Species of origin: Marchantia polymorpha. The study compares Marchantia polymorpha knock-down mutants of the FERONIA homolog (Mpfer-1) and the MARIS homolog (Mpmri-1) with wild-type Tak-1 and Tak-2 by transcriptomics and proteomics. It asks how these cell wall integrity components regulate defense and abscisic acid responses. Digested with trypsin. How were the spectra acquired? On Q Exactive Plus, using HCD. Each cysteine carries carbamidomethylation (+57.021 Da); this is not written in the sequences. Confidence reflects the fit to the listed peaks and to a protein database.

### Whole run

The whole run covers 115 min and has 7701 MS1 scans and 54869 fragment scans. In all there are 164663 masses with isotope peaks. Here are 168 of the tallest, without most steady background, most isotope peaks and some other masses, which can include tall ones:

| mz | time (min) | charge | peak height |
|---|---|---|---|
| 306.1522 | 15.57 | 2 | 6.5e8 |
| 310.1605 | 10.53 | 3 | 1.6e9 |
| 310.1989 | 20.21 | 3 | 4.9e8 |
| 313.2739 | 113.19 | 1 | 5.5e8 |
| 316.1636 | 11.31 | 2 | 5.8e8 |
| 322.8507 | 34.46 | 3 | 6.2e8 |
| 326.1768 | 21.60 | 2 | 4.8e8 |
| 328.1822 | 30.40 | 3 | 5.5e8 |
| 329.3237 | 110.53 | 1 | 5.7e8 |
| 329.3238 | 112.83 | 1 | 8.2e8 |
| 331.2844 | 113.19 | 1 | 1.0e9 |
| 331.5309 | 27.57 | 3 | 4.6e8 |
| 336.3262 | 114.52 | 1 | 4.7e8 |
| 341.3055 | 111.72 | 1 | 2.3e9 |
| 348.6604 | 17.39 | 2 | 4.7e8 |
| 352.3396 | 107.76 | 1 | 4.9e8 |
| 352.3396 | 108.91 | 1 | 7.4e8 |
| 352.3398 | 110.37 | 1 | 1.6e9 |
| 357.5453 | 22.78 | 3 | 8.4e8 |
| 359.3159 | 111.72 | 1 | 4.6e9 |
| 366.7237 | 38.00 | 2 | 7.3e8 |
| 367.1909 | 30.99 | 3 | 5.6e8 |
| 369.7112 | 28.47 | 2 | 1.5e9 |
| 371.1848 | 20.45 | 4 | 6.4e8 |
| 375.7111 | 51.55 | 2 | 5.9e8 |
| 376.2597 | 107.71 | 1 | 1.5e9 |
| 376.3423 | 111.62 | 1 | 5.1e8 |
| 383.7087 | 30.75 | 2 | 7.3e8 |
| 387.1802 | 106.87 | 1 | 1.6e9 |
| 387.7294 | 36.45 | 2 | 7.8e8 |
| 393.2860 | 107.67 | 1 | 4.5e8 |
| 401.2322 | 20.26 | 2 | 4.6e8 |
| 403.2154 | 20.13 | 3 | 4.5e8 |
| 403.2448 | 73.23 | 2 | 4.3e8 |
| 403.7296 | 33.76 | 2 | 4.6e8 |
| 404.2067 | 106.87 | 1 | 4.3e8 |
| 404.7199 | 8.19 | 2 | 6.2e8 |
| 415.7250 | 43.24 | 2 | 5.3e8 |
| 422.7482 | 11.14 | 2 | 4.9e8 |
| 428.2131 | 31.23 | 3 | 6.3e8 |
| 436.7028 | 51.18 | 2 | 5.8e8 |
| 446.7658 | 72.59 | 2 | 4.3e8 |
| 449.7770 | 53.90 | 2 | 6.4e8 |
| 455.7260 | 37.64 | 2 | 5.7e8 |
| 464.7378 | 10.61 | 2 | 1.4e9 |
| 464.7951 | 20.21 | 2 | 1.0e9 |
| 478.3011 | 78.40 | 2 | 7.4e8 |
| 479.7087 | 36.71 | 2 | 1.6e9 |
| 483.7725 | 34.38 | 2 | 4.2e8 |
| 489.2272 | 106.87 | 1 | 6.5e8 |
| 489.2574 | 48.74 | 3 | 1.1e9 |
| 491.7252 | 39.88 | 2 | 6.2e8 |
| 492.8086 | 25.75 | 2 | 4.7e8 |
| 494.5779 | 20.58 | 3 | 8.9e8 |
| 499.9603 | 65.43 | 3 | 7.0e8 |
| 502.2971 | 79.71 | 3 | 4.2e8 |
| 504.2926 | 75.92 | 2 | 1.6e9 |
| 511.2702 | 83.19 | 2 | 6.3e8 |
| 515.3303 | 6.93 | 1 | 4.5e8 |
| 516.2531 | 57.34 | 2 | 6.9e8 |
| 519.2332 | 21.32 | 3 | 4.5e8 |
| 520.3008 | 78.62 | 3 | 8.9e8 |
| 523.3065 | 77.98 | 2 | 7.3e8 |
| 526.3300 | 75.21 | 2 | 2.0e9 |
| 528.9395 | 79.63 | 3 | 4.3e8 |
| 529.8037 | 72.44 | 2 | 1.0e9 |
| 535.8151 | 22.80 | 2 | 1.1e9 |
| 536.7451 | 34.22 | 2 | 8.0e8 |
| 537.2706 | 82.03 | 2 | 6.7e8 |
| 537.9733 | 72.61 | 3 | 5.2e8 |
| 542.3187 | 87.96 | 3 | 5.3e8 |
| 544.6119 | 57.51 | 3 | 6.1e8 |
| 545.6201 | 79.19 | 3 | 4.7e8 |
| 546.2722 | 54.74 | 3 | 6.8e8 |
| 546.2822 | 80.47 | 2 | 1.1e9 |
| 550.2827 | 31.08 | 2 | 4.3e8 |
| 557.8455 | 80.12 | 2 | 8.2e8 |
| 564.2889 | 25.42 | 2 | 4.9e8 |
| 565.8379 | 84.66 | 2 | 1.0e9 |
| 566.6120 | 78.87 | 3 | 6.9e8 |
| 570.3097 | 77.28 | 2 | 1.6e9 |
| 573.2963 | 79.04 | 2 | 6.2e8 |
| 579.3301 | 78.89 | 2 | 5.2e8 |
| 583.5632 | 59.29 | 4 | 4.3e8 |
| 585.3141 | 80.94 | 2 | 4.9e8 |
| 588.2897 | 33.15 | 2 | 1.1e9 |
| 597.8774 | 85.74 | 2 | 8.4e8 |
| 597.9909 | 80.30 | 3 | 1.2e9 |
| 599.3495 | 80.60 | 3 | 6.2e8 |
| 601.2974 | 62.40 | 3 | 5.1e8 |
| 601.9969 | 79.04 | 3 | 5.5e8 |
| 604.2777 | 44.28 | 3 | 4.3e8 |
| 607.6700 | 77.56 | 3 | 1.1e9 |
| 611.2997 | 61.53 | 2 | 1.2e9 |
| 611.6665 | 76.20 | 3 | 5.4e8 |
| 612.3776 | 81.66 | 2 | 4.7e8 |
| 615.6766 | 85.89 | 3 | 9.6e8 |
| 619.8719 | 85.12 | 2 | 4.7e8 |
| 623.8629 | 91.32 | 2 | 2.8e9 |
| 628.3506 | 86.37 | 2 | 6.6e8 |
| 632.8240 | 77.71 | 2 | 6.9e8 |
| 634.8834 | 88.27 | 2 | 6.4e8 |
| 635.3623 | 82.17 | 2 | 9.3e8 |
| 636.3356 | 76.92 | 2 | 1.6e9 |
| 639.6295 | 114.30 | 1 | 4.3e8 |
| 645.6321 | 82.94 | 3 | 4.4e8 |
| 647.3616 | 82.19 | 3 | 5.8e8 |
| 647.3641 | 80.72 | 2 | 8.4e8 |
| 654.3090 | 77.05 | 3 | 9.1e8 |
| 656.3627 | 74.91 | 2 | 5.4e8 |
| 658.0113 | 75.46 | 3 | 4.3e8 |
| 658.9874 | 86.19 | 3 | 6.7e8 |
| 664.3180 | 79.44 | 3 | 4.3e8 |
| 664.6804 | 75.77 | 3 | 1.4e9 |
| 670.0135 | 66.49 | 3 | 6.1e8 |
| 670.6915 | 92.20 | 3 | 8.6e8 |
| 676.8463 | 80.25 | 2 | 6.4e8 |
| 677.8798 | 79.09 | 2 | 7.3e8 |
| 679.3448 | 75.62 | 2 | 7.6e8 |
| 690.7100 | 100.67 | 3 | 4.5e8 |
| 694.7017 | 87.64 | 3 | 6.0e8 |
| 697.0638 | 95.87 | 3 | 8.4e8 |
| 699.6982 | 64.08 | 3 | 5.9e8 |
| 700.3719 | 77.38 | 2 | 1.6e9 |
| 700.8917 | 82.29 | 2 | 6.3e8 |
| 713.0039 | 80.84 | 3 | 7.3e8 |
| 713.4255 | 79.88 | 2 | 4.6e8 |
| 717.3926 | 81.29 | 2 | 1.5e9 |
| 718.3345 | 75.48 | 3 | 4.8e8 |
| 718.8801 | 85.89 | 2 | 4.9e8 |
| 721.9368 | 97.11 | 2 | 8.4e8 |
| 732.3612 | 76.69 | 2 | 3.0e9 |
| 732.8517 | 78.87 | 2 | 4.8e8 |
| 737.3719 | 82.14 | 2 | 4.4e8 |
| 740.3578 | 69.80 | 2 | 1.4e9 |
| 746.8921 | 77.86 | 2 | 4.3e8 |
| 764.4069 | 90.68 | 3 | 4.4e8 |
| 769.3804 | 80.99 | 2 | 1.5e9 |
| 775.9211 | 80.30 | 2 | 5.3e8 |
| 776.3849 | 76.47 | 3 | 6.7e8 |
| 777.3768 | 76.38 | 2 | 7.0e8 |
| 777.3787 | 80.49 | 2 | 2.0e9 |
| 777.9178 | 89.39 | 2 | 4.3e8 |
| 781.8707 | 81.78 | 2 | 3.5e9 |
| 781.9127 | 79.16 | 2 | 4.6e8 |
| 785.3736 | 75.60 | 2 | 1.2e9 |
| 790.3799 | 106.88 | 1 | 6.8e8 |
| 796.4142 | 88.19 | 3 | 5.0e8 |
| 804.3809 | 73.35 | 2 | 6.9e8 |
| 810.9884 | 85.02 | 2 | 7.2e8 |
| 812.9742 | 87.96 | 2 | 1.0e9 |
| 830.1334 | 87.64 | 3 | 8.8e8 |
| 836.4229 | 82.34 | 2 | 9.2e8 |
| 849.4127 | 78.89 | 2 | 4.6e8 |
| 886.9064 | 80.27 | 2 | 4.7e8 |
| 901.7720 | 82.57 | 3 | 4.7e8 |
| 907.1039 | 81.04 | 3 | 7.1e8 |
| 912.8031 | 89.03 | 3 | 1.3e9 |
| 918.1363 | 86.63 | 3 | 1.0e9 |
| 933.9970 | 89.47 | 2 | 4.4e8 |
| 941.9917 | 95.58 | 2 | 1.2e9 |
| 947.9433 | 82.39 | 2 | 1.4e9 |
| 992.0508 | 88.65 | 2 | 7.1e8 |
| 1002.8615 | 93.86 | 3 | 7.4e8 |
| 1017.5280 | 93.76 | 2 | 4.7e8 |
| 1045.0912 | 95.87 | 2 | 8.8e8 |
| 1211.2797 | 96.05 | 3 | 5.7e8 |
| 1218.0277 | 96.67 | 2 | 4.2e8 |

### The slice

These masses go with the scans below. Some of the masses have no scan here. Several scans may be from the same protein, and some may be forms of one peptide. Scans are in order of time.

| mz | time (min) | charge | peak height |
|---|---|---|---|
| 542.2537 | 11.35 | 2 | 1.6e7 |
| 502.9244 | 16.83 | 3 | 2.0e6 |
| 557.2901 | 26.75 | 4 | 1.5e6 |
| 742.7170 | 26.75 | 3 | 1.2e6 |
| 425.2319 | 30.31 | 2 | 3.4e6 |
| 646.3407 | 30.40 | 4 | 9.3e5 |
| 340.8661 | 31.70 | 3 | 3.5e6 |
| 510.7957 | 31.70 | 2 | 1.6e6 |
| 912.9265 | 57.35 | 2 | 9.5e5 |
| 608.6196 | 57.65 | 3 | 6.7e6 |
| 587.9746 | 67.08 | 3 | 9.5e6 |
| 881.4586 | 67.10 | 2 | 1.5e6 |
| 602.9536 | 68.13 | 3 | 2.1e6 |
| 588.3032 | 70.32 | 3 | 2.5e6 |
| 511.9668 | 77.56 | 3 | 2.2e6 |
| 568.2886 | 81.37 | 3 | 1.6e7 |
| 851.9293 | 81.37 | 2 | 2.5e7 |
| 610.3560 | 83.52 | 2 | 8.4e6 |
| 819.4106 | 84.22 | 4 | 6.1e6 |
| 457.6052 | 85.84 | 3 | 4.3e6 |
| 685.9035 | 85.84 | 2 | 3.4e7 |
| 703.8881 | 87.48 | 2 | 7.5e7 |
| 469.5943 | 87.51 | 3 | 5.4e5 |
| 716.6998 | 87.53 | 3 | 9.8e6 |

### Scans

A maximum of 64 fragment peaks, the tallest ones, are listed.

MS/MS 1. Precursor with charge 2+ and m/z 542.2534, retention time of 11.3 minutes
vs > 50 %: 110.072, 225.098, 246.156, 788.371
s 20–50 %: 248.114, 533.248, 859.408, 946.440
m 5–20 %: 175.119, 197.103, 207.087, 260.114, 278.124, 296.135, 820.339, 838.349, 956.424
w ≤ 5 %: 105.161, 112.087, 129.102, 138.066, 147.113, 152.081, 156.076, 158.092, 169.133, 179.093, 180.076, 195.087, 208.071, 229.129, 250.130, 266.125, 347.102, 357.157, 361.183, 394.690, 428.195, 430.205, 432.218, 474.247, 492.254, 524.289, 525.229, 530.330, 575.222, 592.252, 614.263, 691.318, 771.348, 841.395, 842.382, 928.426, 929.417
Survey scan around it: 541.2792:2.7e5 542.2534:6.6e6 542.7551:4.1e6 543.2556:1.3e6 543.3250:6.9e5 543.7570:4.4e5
Identified fragments: y1 +R (175.119), y2 +A (246.156), y3 +D (361.183), y4 +A (432.218), y5 +C (592.252), y6 +V (691.318), y7 +P (788.371), y7 2+ (394.690), y8 +A (859.408), y8 2+ (430.205), y9 +S (946.440), b2 +HS (225.098), b3 +A (296.135), b5 +PV (492.254), b8 +CAD (838.349), y1-NH3 (158.092), y2-NH3 (229.129), y5-NH3 (575.222), y7-NH3 (771.348), y8-H2O (841.395), y8-NH3 (842.382), y9-H2O (928.426), y9-NH3 (929.417), b2-H2O (207.087), b3-H2O (278.124), b5-H2O (474.247), b8-H2O (820.339), a2 (197.103), p-H2O 2+ (533.248), CAD internal (347.102), PVC internal (357.157), APVC internal (428.195), PVCADA internal (614.263), H immonium (110.072), R-NH3 immonium (112.087)
Top candidate: HSAPVCADAR, very high
Source protein: Clu domain-containing protein (Mp_6g08800, A0AAF6BQ08)

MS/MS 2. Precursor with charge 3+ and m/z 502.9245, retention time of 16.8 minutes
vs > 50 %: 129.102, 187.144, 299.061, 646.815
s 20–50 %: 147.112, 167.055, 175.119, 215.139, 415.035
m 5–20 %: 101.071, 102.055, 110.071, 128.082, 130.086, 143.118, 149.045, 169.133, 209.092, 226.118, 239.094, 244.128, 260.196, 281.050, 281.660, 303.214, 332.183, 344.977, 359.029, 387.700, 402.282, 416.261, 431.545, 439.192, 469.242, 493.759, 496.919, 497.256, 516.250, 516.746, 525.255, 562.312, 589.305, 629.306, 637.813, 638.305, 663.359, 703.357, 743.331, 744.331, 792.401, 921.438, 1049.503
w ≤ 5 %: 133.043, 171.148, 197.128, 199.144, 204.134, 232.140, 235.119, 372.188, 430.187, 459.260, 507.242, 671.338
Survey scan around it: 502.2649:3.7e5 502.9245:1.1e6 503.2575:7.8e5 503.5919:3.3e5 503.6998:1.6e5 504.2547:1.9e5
Identified fragments: y1 +R (175.119), y2 +K (303.214), y3 +V (402.282), y4 +C (562.312), y4 2+ (281.660), y5 +T (663.359), y5 2+ (332.183), y6 +E (792.401), y7 +E (921.438), y8 +Q (1049.503), y8 2+ (525.255), y9 2+ +K (589.305), y10 2+ +D (646.815), y10 3+ (431.545), y11 2+ +L (703.357), y11 3+ (469.242), b2 +TL (215.139), y6-H2O 2+ (387.700), y8-H2O 2+ (516.250), y8-NH3 2+ (516.746), y10-H2O 2+ (637.813), y10-NH3 2+ (638.305), b2-H2O (197.128), a2 (187.144), p-H2O 3+ (496.919), DK internal (244.128), DKQ internal (372.188), Q immonium (101.071), E immonium (102.055), C(cam) immonium (133.043), p-H2O 3+ M+1 (497.256)
Top candidate: TLDKQEETCVKR, very high
Source protein: Mitochondrial import inner membrane translocase subunit (AXG93_1913s1960, A0A176WJQ3)

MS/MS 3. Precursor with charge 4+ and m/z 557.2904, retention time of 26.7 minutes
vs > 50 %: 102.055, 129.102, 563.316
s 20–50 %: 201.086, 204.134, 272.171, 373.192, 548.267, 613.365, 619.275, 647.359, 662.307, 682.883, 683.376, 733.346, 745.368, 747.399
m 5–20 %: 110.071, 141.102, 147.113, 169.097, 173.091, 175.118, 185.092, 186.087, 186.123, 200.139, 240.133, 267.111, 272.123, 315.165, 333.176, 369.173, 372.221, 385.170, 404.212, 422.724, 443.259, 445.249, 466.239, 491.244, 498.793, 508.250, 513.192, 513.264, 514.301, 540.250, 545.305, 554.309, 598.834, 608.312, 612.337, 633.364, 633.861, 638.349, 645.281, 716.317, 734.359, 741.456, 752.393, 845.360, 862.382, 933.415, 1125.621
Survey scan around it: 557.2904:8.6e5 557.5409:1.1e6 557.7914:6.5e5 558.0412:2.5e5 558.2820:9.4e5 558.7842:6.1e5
Identified fragments: y1 +K (147.113), y2 +G (204.134), y3 +E (333.176), y4 +A (404.212), y5 +S (491.244), y6 +G (548.267), y7 +N (662.307), y8 +A (733.346), y9 +E (862.382), y10 +A (933.415), b2 +KA (200.139), b4 +TA (372.221), b5 +A (443.259), b6 +A (514.301), b7 +V (613.365), b8 +K (741.456), b11 2+ +PSA (498.793), b12 +E (1125.621), b12 2+ (563.316), b14 2+ +PA (647.359), b15 2+ +A (682.883), b16 2+ +E (747.399), b20 3+ (608.312), y1-H2O (129.102), y2-H2O (186.123), y3-H2O (315.165), y7-NH3 (645.281), y8-NH3 (716.317), y9-NH3 (845.360), b12-H2O 2+ (554.309), b14-H2O 2+ (638.349), PA-CO internal (141.102), PA internal (169.097), AT internal (173.091), PS internal (185.092), AN internal (186.087), AE internal (201.086), PAA internal (240.133), AEPA internal (369.173), PSAE internal (385.170), E immonium (102.055)
Top candidate: KATAAAVKPSAEPAAEANGSAEGK, very high
Source protein: Clu domain-containing protein (Mp_6g08800, A0AAF6BQ08)
Probable second peptide in the scan: GDVVHYAAQR (2+, m/z 558.28): y1 (175.118), b3 (272.123), y4 (445.249), b5 (508.250), y6 (745.368)

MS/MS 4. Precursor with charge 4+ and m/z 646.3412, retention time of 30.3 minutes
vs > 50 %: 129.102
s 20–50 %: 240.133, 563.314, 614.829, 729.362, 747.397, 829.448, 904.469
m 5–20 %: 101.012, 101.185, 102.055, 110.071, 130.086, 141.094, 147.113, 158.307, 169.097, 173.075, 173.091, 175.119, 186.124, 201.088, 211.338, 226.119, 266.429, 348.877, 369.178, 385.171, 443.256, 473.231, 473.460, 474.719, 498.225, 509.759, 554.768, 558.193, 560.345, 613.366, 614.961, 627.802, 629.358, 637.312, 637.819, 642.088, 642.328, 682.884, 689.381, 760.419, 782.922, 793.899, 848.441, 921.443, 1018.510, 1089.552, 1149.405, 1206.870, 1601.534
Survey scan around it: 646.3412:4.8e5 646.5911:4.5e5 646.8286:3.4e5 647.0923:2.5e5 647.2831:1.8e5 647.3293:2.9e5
Relative to scan 3, this peptide measures about 356.20 Da heavier. The peaks in common include scan 3's b5, b7, b12 2+, b15 2+, b16 2+ and y1. Moved by the same mass: that scan's y2 to 560.345 (y5 here), y3 to 689.381 (y6 here), y4 to 760.419 (y7 here), y6 to 904.469 (y9 here), y7 to 1018.510 (y10 here).
Identified fragments: y1 +K (147.113), y5 (560.345), y6 +E (689.381), y7 +A (760.419), y9 +GS (904.469), y10 +N (1018.510), y10 2+ (509.759), y11 +A (1089.552), y15 2+ (729.362), y19 2+ (921.443), b5 (443.256), b7 +AV (613.366), b12 2+ (563.314), b15 2+ +PAA (682.884), b16 2+ +E (747.397), b17 2+ +A (782.922), y1-H2O (129.102), y1-NH3 (130.086), y8-H2O (829.448), p-NH3 4+ (642.088), PA internal (169.097), AT internal (173.091), GK internal (186.124), AE internal (201.088), PAA internal (240.133), AEPA internal (369.178), PSAE internal (385.171), E immonium (102.055)
Top candidate: KATAAAVKPSAEPAAEANGSAEGKVEK, very high
Source protein: Clu domain-containing protein (Mp_6g08800, A0AAF6BQ08)

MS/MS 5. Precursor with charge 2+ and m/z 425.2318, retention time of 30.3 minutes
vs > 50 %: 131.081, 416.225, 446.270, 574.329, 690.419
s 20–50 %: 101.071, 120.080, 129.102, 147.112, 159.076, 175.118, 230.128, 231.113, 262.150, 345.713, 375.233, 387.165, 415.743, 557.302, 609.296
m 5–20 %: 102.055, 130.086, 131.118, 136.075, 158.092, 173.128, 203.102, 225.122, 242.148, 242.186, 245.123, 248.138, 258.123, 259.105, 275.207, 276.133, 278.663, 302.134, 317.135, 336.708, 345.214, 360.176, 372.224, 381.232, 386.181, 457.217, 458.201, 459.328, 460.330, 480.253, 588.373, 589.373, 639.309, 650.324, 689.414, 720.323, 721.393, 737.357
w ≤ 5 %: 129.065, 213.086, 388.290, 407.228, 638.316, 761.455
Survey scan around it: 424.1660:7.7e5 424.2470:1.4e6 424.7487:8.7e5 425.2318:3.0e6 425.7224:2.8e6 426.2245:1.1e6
Identified fragments: y1 +R (175.118), y4 +LTG (446.270), y5 +Q (574.329), b3 +FGA (276.133), y1-NH3 (158.092), y5-NH3 (557.302), y5-H2O 2+ (278.663), b3-H2O (258.123), b4-H2O (386.181), b4-NH3 (387.165), a3 (248.138), p-H2O 2+ (416.225), Q immonium (101.071), F immonium (120.080)
Top candidate: FGAQLTGR, very low
Source protein: DUF4228 domain protein (MARPO_0030s0105, A0A2R6X8E6), if the peptide is right

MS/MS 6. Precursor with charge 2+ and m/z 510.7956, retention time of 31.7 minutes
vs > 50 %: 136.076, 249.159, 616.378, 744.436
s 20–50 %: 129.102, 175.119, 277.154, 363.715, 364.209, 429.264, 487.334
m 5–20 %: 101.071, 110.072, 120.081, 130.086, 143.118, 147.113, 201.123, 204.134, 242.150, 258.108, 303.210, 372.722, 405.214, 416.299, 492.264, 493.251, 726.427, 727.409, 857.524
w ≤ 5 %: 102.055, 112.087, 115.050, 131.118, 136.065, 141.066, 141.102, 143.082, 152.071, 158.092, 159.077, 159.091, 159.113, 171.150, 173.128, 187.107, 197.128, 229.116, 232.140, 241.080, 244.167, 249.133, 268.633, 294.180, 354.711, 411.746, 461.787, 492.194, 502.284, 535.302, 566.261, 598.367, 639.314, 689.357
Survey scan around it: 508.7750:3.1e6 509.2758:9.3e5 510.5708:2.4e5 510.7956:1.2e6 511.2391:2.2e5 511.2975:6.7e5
Identified fragments: y1 +R (175.119), y2 +K (303.210), y3 +L (416.299), y4 +A (487.334), y5 +E (616.378), y6 +Q (744.436), y6 2+ (372.722), y7 +L (857.524), y7 2+ (429.264), b2 +YL (277.154), b3 +Q (405.214), y1-NH3 (158.092), y5-H2O (598.367), y6-H2O (726.427), y6-NH3 (727.409), y6-H2O 2+ (363.715), y6-NH3 2+ (364.209), a2 (249.159), p-NH3 2+ (502.284), LQ internal (242.150), QE internal (258.108), Q immonium (101.071), E immonium (102.055), R-NH3 immonium (112.087), Y immonium (136.076)
Top candidate: YLQEALKR, very high
Source protein: Clu domain-containing protein (Mp_6g08800, A0AAF6BQ08)

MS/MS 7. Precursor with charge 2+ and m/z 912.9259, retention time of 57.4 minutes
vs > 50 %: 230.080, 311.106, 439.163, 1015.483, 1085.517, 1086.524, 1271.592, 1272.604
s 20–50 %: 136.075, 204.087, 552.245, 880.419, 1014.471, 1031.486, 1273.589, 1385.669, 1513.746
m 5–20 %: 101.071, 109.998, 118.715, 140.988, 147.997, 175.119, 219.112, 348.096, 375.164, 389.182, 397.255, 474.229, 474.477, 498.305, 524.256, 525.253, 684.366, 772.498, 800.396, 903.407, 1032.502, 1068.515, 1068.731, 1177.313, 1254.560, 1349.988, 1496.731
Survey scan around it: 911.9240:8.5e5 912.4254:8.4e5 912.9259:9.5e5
Identified fragments: y3 +HIK (397.255), y4 +T (498.305), y6 +GE (684.366), y9 +SQD (1014.471), y10 +A (1085.517), y11 +W (1271.592), b2 +YM(+15.99) (311.106), b3 +Q (439.163), b4 +L (552.245), y11-NH3 (1254.560), b3-CH4SO (375.164), p-NH3 2+ (903.407), M(+15.99)QL internal (389.182), Q immonium (101.071), Y immonium (136.075), y9 M+1 (1015.483), y10 M+1 (1086.524), y11 M+1 (1272.604)
Top candidate: YM(+15.99)QLWASQDGETHIK as its M+2 isotope, very high
Source protein: Uncharacterized protein (AXG93_154s1760, A0A176VK33)

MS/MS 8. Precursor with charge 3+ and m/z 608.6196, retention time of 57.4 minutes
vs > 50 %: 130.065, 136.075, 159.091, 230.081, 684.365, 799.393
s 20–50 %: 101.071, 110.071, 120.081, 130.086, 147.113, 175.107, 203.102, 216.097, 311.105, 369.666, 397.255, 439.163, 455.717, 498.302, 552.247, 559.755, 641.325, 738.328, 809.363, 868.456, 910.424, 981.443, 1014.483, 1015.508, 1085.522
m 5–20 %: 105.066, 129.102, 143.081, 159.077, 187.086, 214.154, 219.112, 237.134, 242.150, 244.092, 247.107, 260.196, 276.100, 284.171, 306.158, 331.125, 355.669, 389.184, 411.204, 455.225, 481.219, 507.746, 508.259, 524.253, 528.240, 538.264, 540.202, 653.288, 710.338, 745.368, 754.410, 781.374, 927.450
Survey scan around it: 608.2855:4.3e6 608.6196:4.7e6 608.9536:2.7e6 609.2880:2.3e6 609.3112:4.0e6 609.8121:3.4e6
Identified fragments: y1 +K (147.113), y2 +I (260.196), y3 +H (397.255), y4 +T (498.302), y6 +GE (684.365), y7 +D (799.393), y8 +Q (927.450), y9 +S (1014.483), y9 2+ (507.746), y10 +A (1085.522), b2 +YM(+15.99) (311.105), b3 +Q (439.163), b4 +L (552.247), b5 +W (738.328), b6 +A (809.363), y1-H2O (129.102), y1-NH3 (130.086), y7-H2O (781.374), y8-NH3 (910.424), y8-H2O 2+ (455.225), y8-NH3 2+ (455.717), b2-CH4SO (247.107), b6-CH4SO (745.368), a4 (524.253), AS internal (159.077), QL-CO internal (214.154), SQ internal (216.097), QL internal (242.150), QD internal (244.092), M(+15.99)Q internal (276.100), SQD internal (331.125), M(+15.99)QL internal (389.184), Q immonium (101.071), H immonium (110.071), Y immonium (136.075), W immonium (159.091)
Top candidate: YM(+15.99)QLWASQDGETHIK as its M+1 isotope, very high
Source protein: Uncharacterized protein (AXG93_154s1760, A0A176VK33)

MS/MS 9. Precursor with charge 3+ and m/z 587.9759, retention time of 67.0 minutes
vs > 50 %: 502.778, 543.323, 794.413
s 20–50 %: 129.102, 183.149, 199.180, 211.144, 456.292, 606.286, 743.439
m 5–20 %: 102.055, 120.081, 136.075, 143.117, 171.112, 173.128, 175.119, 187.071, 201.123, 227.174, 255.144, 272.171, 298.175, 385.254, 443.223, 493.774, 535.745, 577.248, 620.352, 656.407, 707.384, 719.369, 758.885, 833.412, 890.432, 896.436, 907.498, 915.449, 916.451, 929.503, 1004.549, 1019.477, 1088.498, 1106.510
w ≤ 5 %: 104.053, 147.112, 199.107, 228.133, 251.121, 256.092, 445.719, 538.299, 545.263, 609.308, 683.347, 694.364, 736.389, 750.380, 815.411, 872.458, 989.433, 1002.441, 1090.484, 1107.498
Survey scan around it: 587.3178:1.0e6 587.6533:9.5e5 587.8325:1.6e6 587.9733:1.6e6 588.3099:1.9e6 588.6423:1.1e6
Identified fragments: y1 +R (175.119), y2 +P (272.171), y3 +L (385.254), y4 +A (456.292), y5 +S (543.323), y6 +I (656.407), y7 +S (743.439), y9 +GE (929.503), b5 (443.223), b6 +Y (606.286), b7 +L (719.369), b8 +N (833.412), b9 +G (890.432), b9 2+ (445.719), b10 +E (1019.477), b11 +S (1106.510), y2-NH3 (255.144), b10-NH3 (1002.441), b11-H2O (1088.498), SI-CO internal (173.128), LP-CO internal (183.149), GE internal (187.071), SI internal (201.123), LP internal (211.144), LN internal (228.133), E immonium (102.055), Y immonium (136.075)
Top candidate: KGEGAYLNGESISALPR, very high
Source protein: Inositol-1-monophosphatase (AXG93_960s1130, A0A176VF29)
Probable second peptide in the scan: AVPLSSGQFIR (2+, m/z 587.83): b2 (171.112), y5 (620.352), y6 (707.384), y7 (794.413), y8 (907.498), y9 (1004.549)

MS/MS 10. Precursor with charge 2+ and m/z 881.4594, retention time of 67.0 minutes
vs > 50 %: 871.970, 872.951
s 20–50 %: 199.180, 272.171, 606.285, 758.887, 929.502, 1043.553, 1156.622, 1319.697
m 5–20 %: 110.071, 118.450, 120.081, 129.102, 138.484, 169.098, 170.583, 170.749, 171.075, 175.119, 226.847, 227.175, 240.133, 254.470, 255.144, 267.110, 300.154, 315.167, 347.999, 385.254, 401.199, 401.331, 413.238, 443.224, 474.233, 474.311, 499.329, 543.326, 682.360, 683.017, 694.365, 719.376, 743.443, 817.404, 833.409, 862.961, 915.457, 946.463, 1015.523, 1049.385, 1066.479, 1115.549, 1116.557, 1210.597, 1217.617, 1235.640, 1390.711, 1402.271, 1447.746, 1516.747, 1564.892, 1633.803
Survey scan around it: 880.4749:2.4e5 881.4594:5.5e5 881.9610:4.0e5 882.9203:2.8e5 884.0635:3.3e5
The same neutral mass as scan 9, in a different charge state and at about the same time. Recurring here: that scan's b7, b8, y1, y2, y3, y5, y7 and y9.
Identified fragments: y1 +R (175.119), y2 +P (272.171), y3 +L (385.254), y5 +SA (543.326), y7 +SI (743.443), y9 +GE (929.502), y10 +N (1043.553), y11 +L (1156.622), y12 +Y (1319.697), y13 +A (1390.711), y14 +G (1447.746), y16 +GE (1633.803), y16 2+ (817.404), b3 +KGE (315.167), b5 +GA (443.224), b6 +Y (606.285), b7 +L (719.376), b8 +N (833.409), y2-NH3 (255.144), b2-NH3 (169.098), p-NH3 2+ (872.951)
Top candidate: KGEGAYLNGESISALPR, very high
Source protein: Inositol-1-monophosphatase (AXG93_960s1130, A0A176VF29)

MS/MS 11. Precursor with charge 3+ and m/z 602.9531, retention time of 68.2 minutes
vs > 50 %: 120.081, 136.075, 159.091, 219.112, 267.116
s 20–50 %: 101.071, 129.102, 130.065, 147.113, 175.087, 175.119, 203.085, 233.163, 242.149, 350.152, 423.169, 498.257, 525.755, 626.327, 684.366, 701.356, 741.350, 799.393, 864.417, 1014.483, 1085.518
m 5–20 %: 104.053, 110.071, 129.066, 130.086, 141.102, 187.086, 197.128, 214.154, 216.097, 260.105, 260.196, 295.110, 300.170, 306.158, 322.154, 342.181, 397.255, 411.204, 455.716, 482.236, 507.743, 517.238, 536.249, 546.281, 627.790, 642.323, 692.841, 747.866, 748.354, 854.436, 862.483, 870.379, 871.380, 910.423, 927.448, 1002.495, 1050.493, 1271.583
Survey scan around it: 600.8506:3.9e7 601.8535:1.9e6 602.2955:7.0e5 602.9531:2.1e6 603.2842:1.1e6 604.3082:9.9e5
Identified fragments: y1 +K (147.113), y2 +I (260.196), y3 +H (397.255), y6 +GET (684.366), y7 +D (799.393), y8 +Q (927.448), y9 +S (1014.483), y9 2+ (507.743), y10 +A (1085.518), y12 2+ +LW (692.841), b2 +YM (295.110), b3 +Q (423.169), b4 +L (536.249), y1-H2O (129.102), y1-NH3 (130.086), y8-NH3 (910.423), y8-NH3 2+ (455.716), y11-NH3 2+ (627.790), y13-H2O 2+ (747.866), y13-NH3 2+ (748.354), a2 (267.116), QL-CO internal (214.154), SQ internal (216.097), QL internal (242.149), MQ internal (260.105), LW internal (300.170), Q immonium (101.071), M immonium (104.053), H immonium (110.071), Y immonium (136.075), W immonium (159.091)
Top candidate: YMQLWASQDGETHIK, very high
Source protein: Uncharacterized protein (AXG93_154s1760, A0A176VK33)
Probable second peptide in the scan: MAFLDGAPPER (2+, m/z 602.29): y1 (175.119), b2 (203.085), b3 (350.152), y6 (626.327), y7 (741.350), y8 (854.436)

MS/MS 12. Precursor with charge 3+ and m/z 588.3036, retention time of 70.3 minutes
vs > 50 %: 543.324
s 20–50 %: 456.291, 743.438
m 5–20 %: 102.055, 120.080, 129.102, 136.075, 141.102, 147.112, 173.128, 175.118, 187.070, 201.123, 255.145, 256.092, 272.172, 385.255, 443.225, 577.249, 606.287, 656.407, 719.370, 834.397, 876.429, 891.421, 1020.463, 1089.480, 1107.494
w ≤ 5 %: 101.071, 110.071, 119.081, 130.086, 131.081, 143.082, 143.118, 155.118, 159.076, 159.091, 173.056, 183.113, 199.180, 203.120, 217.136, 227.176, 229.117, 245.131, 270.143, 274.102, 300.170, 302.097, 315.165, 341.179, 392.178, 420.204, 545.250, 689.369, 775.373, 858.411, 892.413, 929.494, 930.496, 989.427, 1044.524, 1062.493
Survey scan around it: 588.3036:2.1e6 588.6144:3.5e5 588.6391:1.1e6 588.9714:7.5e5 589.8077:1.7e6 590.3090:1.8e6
Compared with scan 9, the neutral mass is about 0.98 Da heavier. The peaks in common include that scan's b7, y1, y2, y3, y4, y5, y6 and y7. Moved by the same mass: scan 9's b8 to 834.397, b9 to 891.421, b10 to 1020.463, b11 to 1107.494.
Identified fragments: y1 +R (175.118), y2 +P (272.172), y3 +L (385.255), y4 +A (456.291), y5 +S (543.324), y6 +I (656.407), y7 +S (743.438), y10 +N(+0.98)GE (1044.524), b3 +KGE (315.165), b5 +GA (443.225), b6 +Y (606.287), b7 +L (719.370), b8 +N(+0.98) (834.397), b9 +G (891.421), b10 +E (1020.463), b11 +S (1107.494), y2-NH3 (255.145), b11-H2O (1089.480), b11-H2O 2+ (545.250), SA-CO internal (131.081), SA internal (159.076), N(+0.98)G internal (173.056), SI-CO internal (173.128), SI-H2O internal (183.113), GE internal (187.070), SI internal (201.123), LN(+0.98) internal (229.117), GES-H2O internal (256.092), GES internal (274.102), N(+0.98)GE internal (302.097), YLN(+0.98) internal (392.178), E immonium (102.055), Y immonium (136.075)
Top candidate: KGEGAYLN(+0.98)GESISALPR, very high
Source protein: Inositol-1-monophosphatase (AXG93_960s1130, A0A176VF29)

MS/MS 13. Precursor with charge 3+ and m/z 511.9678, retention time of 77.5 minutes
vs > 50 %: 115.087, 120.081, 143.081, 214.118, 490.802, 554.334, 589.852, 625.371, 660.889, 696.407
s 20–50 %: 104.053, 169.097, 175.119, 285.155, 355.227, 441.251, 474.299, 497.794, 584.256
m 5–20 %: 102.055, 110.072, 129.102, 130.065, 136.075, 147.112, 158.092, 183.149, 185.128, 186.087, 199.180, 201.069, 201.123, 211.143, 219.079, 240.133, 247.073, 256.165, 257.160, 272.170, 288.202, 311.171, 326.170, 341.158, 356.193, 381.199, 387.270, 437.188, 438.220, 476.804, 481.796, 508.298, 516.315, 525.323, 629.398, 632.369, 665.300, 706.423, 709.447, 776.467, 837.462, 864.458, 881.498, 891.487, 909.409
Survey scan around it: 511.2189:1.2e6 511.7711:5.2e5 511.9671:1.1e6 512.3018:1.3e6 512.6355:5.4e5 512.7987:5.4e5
Identified fragments: y1 +R (175.119), y2 +P (272.170), y4 +PR (525.323), y6 +AL (709.447), y6 2+ (355.227), y8 +GD (881.498), y8 2+ (441.251), y9 2+ +L (497.794), y10 2+ +L (554.334), y11 2+ +A (589.852), y12 2+ +A (625.371), y13 2+ +A (660.889), y14 2+ +A (696.407), b2 +AA (143.081), b3 +A (214.118), b4 +A (285.155), b5 +A (356.193), y1-NH3 (158.092), y4-NH3 (508.298), a2 (115.087), a4 (257.160), LP-CO internal (183.149), AL internal (185.128), LP internal (211.143), AAL internal (256.165)
Top candidate: AAAAAALLGDALPRPR, very high
Source protein: Clu domain-containing protein (Mp_6g08800, A0AAF6BQ08)

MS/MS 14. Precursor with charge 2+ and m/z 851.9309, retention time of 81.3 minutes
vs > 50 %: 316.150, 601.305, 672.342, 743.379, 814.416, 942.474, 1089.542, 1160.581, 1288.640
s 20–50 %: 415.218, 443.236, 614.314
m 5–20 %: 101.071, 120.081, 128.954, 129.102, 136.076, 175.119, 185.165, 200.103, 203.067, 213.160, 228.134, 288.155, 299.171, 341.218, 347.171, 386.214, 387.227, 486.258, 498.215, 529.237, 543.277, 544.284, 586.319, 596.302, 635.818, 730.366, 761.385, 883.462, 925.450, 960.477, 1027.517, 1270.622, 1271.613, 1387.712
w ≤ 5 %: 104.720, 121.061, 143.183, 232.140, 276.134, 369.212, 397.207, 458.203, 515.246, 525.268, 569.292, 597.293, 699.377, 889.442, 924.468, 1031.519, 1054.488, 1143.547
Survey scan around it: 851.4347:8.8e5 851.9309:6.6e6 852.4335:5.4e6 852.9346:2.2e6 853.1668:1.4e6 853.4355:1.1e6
Identified fragments: y1 +R (175.119), y2 +G (232.140), y4 +PG (386.214), y5 +G (443.236), y6 +T (544.284), y7 +G (601.305), y8 +A (672.342), y9 +A (743.379), y10 +A (814.416), y11 +Q (942.474), y12 +F (1089.542), y13 +A (1160.581), y14 +Q (1288.640), y15 +V (1387.712), b2 +SD (203.067), b3 +L (316.150), b4 +V (415.218), b5 +Q (543.277), b6 +A (614.314), b7 +F (761.385), b8 +Q (889.442), b9 +A (960.477), b10 +A (1031.519), y11-H2O (924.468), y11-NH3 (925.450), y13-NH3 (1143.547), y14-H2O (1270.622), y14-NH3 (1271.613), y14-H2O 2+ (635.818), b4-H2O (397.207), b5-H2O (525.268), b6-H2O (596.302), b6-NH3 (597.293), a3 (288.155), a4 (387.227), a6 (586.319), LV-CO internal (185.165), QA internal (200.103), LV internal (213.160), VQ internal (228.134), FQ internal (276.134), VQA internal (299.171), LVQ internal (341.218), QAF internal (347.171), Q immonium (101.071), F immonium (120.081)
Top candidate: SDLVQAFQAAAGTGPGGR, very high
Source protein: Clu domain-containing protein (Mp_6g08800, A0AAF6BQ08)

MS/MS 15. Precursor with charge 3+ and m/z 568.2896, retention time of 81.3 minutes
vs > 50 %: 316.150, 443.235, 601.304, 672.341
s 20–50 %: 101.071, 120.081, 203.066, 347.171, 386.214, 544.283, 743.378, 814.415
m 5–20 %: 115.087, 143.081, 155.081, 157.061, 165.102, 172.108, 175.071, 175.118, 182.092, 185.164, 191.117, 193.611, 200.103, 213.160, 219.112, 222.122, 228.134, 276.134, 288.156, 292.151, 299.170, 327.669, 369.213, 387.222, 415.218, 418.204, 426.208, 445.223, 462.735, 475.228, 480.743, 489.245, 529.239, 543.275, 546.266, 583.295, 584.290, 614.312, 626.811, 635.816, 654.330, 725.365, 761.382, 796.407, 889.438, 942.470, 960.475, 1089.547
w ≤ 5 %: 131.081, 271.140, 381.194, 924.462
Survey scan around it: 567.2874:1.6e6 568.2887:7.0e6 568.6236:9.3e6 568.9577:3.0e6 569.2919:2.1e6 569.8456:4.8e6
Same neutral mass as scan 14, in a different charge state and at about the same time. The peaks in common include scan 14's y5, y6, y7, y8, y9, y10, y11 and y12.
Identified fragments: y1 +R (175.118), y4 +PGG (386.214), y4 2+ (193.611), y5 +G (443.235), y5 2+ (222.122), y6 +T (544.283), y7 +G (601.304), y8 +A (672.341), y9 +A (743.378), y10 +A (814.415), y11 +Q (942.470), y12 +F (1089.547), b2 +SD (203.066), b3 +L (316.150), b4 +V (415.218), b5 +Q (543.275), b6 +A (614.312), b7 +F (761.382), b8 +Q (889.438), b9 +A (960.475), y5-NH3 (426.208), y7-H2O (583.295), y7-H2O 2+ (292.151), y8-H2O (654.330), y8-H2O 2+ (327.669), y9-H2O (725.365), y10-H2O (796.407), y11-H2O (924.462), y11-H2O 2+ (462.735), y14-H2O 2+ (635.816), a2 (175.071), a3 (288.156), a4 (387.222), AA-CO internal (115.087), AA internal (143.081), GP internal (155.081), QA-CO internal (172.108), LV-CO internal (185.164), AF-CO internal (191.117), QA internal (200.103), LV internal (213.160), AF internal (219.112), VQ internal (228.134), QAA internal (271.140), FQ internal (276.134), VQA internal (299.170), QAF internal (347.171), QAFQ internal (475.228), Q immonium (101.071), F immonium (120.081)
Top candidate: SDLVQAFQAAAGTGPGGR, very high
Source protein: Clu domain-containing protein (Mp_6g08800, A0AAF6BQ08)

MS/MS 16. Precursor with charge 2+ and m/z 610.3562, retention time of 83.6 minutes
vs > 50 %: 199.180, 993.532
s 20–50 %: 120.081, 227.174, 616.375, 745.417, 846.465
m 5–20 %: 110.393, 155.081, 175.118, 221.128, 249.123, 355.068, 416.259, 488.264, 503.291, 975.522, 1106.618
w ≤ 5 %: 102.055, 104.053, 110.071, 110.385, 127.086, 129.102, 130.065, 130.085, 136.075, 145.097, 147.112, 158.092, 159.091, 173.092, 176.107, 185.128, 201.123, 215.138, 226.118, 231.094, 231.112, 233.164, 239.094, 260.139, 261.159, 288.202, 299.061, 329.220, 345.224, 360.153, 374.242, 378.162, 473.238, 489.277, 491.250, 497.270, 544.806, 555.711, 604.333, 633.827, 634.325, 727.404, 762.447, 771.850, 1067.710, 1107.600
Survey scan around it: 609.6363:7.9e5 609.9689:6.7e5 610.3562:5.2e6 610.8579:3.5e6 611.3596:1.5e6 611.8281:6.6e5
Identified fragments: y1 +R (175.118), y2 +L (288.202), y3 +G (345.224), y4 +A (416.259), y5 +S (503.291), y6 +L (616.375), y7 +E (745.417), y8 +T (846.465), y9 +F (993.532), y9 2+ (497.270), y10 +I (1106.618), b2 +II (227.174), b3 +F (374.242), b5 +TE (604.333), y1-NH3 (158.092), y7-H2O (727.404), y9-H2O (975.522), y9-H2O 2+ (488.264), y10-H2O 2+ (544.806), a2 (199.180), LS internal (201.123), FT-CO internal (221.128), FT-H2O internal (231.112), IF-CO internal (233.164), FT internal (249.123), IF internal (261.159), FTE-H2O internal (360.153), FTE internal (378.162), IFTE internal (491.250), E immonium (102.055), F immonium (120.081)
Top candidate: IIFTELSAGLR, very high
Source protein: Uncharacterized protein (AXG93_154s1760, A0A176VK33)

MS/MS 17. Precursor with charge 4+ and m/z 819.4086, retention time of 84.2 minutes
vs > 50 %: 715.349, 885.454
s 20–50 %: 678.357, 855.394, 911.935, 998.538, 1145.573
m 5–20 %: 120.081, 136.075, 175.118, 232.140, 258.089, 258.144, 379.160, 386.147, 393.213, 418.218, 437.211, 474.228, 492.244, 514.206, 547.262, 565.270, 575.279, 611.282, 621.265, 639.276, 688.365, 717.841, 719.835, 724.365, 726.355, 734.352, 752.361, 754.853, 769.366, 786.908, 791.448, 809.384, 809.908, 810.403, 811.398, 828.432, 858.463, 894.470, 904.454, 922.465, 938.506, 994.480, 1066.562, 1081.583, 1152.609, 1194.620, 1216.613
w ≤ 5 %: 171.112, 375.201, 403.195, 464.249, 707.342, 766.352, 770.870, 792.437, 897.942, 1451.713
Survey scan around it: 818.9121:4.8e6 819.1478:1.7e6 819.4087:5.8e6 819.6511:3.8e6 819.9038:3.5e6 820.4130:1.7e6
Identified fragments: y1 +R (175.118), y3 +FD (437.211), y4 +Q (565.270), y5 +I (678.357), y7 +FI (938.506), y8 +Q (1066.562), y9 +Q (1194.620), y11 +PC (1451.713), y11 2+ (726.355), b8 (811.398), b14 2+ (719.835), b15 2+ +V (769.366), b17 2+ +GD (855.394), b18 2+ +L (911.935), y4-H2O (547.262), y11-NH3 2+ (717.841), PCQ internal (386.147), PCQQ internal (514.206), F immonium (120.081)
Top candidate: NSPADKTPQHFSGAVGDLPCQQFIIQFDR as its M+1 isotope, high
Source protein: Uncharacterized protein (AXG93_154s1760, A0A176VK33)

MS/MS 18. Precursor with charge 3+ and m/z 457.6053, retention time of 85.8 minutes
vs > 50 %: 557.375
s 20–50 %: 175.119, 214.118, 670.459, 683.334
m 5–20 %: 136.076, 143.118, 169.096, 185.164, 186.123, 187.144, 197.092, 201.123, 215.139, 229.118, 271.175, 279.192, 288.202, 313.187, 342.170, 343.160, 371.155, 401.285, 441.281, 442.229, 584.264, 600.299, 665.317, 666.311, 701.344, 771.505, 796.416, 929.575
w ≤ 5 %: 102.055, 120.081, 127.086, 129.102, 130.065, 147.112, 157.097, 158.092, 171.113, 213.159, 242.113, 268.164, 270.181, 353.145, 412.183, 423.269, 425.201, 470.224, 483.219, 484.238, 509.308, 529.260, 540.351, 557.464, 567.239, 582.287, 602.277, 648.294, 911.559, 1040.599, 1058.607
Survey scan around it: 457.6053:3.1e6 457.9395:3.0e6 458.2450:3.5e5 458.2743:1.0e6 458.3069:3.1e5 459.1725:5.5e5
Identified fragments: y1 +R (175.119), y2 +L (288.202), y3 +L (401.285), y5 +VG (557.375), y5 2+ (279.192), y6 +L (670.459), y7 +T (771.505), y9 +SA (929.575), b2 +VN (214.118), b3 +V (313.187), b4 +E (442.229), b5 +S (529.260), b6 +A (600.299), b7 +T (701.344), y1-NH3 (158.092), y2-NH3 (271.175), y4-NH3 (441.281), y5-NH3 (540.351), y9-H2O (911.559), y10-H2O (1040.599), b2-NH3 (197.092), b4-NH3 (425.201), b6-H2O (582.287), b7-H2O (683.334), b8-H2O (796.416), a2 (186.123), VG-CO internal (129.102), GL-CO internal (143.118), VG internal (157.097), GL internal (171.113), LV-CO internal (185.164), TL-CO internal (187.144), VE-CO internal (201.123), LV internal (213.159), TL internal (215.139), VE internal (229.118), LVG internal (270.181), NVE internal (343.160), E immonium (102.055)
Top candidate: VNVESATLVGLLR, very high
Source protein: Clu domain-containing protein (Mp_6g08800, A0AAF6BQ08)

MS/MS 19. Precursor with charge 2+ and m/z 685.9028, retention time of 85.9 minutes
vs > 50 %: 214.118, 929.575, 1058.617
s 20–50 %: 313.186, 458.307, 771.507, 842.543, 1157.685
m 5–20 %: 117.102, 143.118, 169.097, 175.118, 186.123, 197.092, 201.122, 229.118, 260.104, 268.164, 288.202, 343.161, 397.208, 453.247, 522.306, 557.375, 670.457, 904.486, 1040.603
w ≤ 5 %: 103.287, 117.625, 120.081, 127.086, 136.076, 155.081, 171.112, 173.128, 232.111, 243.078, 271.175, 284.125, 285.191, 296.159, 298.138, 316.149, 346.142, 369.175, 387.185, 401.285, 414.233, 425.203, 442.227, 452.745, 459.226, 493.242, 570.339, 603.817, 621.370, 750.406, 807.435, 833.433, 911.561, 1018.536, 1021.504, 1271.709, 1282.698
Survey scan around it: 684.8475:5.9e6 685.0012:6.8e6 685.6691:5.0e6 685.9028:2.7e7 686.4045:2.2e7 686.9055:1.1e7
The same neutral mass as scan 18, in a different charge state and at about the same time. Shared peaks include scan 18's b4, y1, y2, y3, y5, y6, y7 and y9.
Identified fragments: y1 +R (175.118), y2 +L (288.202), y3 +L (401.285), y4 +G (458.307), y5 +V (557.375), y6 +L (670.457), y7 +T (771.507), y8 +A (842.543), y9 +S (929.575), y10 +E (1058.617), y11 +V (1157.685), b2 +VN (214.118), b3 +V (313.186), b4 +E (442.227), y2-NH3 (271.175), y9-H2O (911.561), y10-H2O (1040.603), y11-H2O 2+ (570.339), b2-NH3 (197.092), b3-NH3 (296.159), b4-NH3 (425.203), a2 (186.123), a3 (285.191), a4 (414.233), GL-CO internal (143.118), GL internal (171.112), VE-CO internal (201.122), VE internal (229.118), VES-H2O internal (298.138), VES internal (316.149), NVE internal (343.161), VESA internal (387.185)
Top candidate: VNVESATLVGLLR, very high
Source protein: Clu domain-containing protein (Mp_6g08800, A0AAF6BQ08)
Probable second peptide in the scan: VCPTM(+15.99)LM(+15.99)GLNPGEVFTVR (3+, m/z 685.00): b2 (260.104), y5 (621.370), y6 (750.406), y7 (807.435), y8 (904.486)

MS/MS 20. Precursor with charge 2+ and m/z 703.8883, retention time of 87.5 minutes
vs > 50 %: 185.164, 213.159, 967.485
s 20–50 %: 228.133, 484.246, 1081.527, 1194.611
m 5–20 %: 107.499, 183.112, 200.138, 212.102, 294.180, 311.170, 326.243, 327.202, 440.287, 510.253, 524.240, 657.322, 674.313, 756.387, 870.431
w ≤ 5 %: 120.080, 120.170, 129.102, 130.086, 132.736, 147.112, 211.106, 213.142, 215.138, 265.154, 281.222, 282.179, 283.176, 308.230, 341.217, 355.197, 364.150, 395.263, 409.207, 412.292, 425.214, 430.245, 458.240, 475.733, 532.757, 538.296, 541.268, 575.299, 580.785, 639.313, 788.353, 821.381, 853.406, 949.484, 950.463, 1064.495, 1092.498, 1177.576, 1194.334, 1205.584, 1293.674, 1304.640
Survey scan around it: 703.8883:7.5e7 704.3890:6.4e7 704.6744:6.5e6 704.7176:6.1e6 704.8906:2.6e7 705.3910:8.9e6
Identified fragments: y1 +K (147.112), y2 +F (294.180), y3 +D (409.207), y4 +T (510.253), y5 +F (657.322), y6 +V (756.387), y7 +N (870.431), y8 +P (967.485), y8 2+ (484.246), y9 +N (1081.527), y9 2+ (541.268), y10 +L (1194.611), y11 +V (1293.674), b2 +IV (213.159), b3 +L (326.243), b4 +N (440.287), y1-H2O (129.102), y1-NH3 (130.086), y5-H2O (639.313), y7-NH3 (853.406), y8-NH3 (950.463), y8-NH3 2+ (475.733), y9-NH3 (1064.495), y9-NH3 2+ (532.757), y10-NH3 (1177.576), b3-H2O (308.230), a2 (185.164), a4 (412.292), LN-CO internal (200.138), NP internal (212.102), LN internal (228.133), PNV internal (311.170), VLN internal (327.202), FTD internal (364.150), NPNV internal (425.214), PNVF internal (458.240), PNVFTD internal (674.313), F immonium (120.080)
Top candidate: IVLNPNVFTDFK, very high
Source protein: Clu domain-containing protein (Mp_6g08800, A0AAF6BQ08)

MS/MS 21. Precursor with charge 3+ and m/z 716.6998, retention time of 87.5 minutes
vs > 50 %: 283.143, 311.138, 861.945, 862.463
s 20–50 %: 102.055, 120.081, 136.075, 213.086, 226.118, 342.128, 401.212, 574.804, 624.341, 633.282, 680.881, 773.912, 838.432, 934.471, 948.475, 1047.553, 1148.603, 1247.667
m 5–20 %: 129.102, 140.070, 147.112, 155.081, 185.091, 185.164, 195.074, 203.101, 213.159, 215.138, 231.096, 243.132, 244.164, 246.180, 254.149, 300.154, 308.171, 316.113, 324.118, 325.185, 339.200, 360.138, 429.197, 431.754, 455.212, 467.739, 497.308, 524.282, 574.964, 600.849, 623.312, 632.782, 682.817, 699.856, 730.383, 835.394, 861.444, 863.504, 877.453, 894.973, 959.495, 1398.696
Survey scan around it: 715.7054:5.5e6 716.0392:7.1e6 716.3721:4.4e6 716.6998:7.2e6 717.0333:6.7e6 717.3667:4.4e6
Identified fragments: y3 +PER (401.212), y6 +NSK (730.383), y7 +F (877.453), y8 +G (934.471), y8 2+ (467.739), y9 +L (1047.553), y9 2+ (524.282), y10 +T (1148.603), y10 2+ (574.804), y11 +V (1247.667), y11 2+ (624.341), y12 2+ +I (680.881), y14 2+ +DA (773.912), y15 2+ +E (838.432), y16 2+ +L (894.973), y17 2+ +E (959.495), b2 +ET (231.096), b3 +E (360.138), b2-H2O (213.086), b3-H2O (342.128), b4-H2O (455.212), a1 (102.055), a2 (203.101), IV-CO internal (185.164), IV internal (213.159), TL internal (215.138), EL internal (243.132), DAI internal (300.154), EDA internal (316.113), LEDA internal (429.197), F immonium (120.081)
Top candidate: ETELEDAIVTLGFNSKPER, very high
Source protein: Inositol-1-monophosphatase (AXG93_960s1130, A0A176VF29)

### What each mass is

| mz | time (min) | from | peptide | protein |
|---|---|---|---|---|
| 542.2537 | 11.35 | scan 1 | HSAPVCADAR | Clu domain-containing protein (A0AAF6BQ08) |
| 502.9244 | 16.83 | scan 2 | TLDKQEETCVKR | Mitochondrial import inner membrane translocase subunit (A0A176WJQ3) |
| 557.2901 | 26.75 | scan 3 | KATAAAVKPSAEPAAEANGSAEGK | Clu domain-containing protein (A0AAF6BQ08) |
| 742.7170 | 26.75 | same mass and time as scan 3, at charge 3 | KATAAAVKPSAEPAAEANGSAEGK | Clu domain-containing protein (A0AAF6BQ08) |
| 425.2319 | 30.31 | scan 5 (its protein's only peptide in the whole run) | FGAQLTGR (only a guess) | DUF4228 domain protein (A0A2R6X8E6), if the peptide is right (rests on one peptide) |
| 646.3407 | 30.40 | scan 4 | KATAAAVKPSAEPAAEANGSAEGKVEK | Clu domain-containing protein (A0AAF6BQ08) |
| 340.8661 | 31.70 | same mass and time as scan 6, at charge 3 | YLQEALKR | Clu domain-containing protein (A0AAF6BQ08) |
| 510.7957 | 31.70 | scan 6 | YLQEALKR | Clu domain-containing protein (A0AAF6BQ08) |
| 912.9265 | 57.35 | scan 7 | YM(+15.99)QLWASQDGETHIK as its M+2 isotope | Uncharacterized protein (A0A176VK33) |
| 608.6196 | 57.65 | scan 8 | YM(+15.99)QLWASQDGETHIK as its M+1 isotope | Uncharacterized protein (A0A176VK33) |
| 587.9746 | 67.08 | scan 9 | KGEGAYLNGESISALPR | Inositol-1-monophosphatase (A0A176VF29) |
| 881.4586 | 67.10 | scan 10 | KGEGAYLNGESISALPR | Inositol-1-monophosphatase (A0A176VF29) |
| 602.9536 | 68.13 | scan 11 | YMQLWASQDGETHIK | Uncharacterized protein (A0A176VK33) |
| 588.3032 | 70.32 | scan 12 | KGEGAYLN(+0.98)GESISALPR | Inositol-1-monophosphatase (A0A176VF29) |
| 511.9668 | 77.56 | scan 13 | AAAAAALLGDALPRPR | Clu domain-containing protein (A0AAF6BQ08) |
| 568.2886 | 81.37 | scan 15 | SDLVQAFQAAAGTGPGGR | Clu domain-containing protein (A0AAF6BQ08) |
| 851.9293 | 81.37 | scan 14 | SDLVQAFQAAAGTGPGGR | Clu domain-containing protein (A0AAF6BQ08) |
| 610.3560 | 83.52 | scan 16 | IIFTELSAGLR | Uncharacterized protein (A0A176VK33) |
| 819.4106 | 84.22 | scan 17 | NSPADKTPQHFSGAVGDLPCQQFIIQFDR as its M+1 isotope | Uncharacterized protein (A0A176VK33) |
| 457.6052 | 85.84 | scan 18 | VNVESATLVGLLR | Clu domain-containing protein (A0AAF6BQ08) |
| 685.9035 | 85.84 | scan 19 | VNVESATLVGLLR | Clu domain-containing protein (A0AAF6BQ08) |
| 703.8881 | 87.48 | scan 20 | IVLNPNVFTDFK | Clu domain-containing protein (A0AAF6BQ08) |
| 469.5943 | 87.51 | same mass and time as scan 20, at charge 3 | IVLNPNVFTDFK | Clu domain-containing protein (A0AAF6BQ08) |
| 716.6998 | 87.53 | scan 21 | ETELEDAIVTLGFNSKPER | Inositol-1-monophosphatase (A0A176VF29) |

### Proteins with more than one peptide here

- Scans 1, 3, 4, 6, 13, 14, 15, 18, 19 and 20: 8 peptides of Clu domain-containing protein (Mp_6g08800, A0AAF6BQ08). These scans cover residues 344-356, 768-779, 1049-1058, 1228-1235, 1330-1347, 1353-1368 and 1446-1472 of its 1500 residues.
- Scans 7, 8, 11, 16 and 17: 3 peptides of Uncharacterized protein (AXG93_154s1760, A0A176VK33). These scans cover residues 160-174, 204-214 and 258-286 of its 296 residues.
- Scans 9, 10, 12 and 21: 2 peptides of Inositol-1-monophosphatase (AXG93_960s1130, A0A176VF29). These scans cover residues 185-220 of its 315 residues.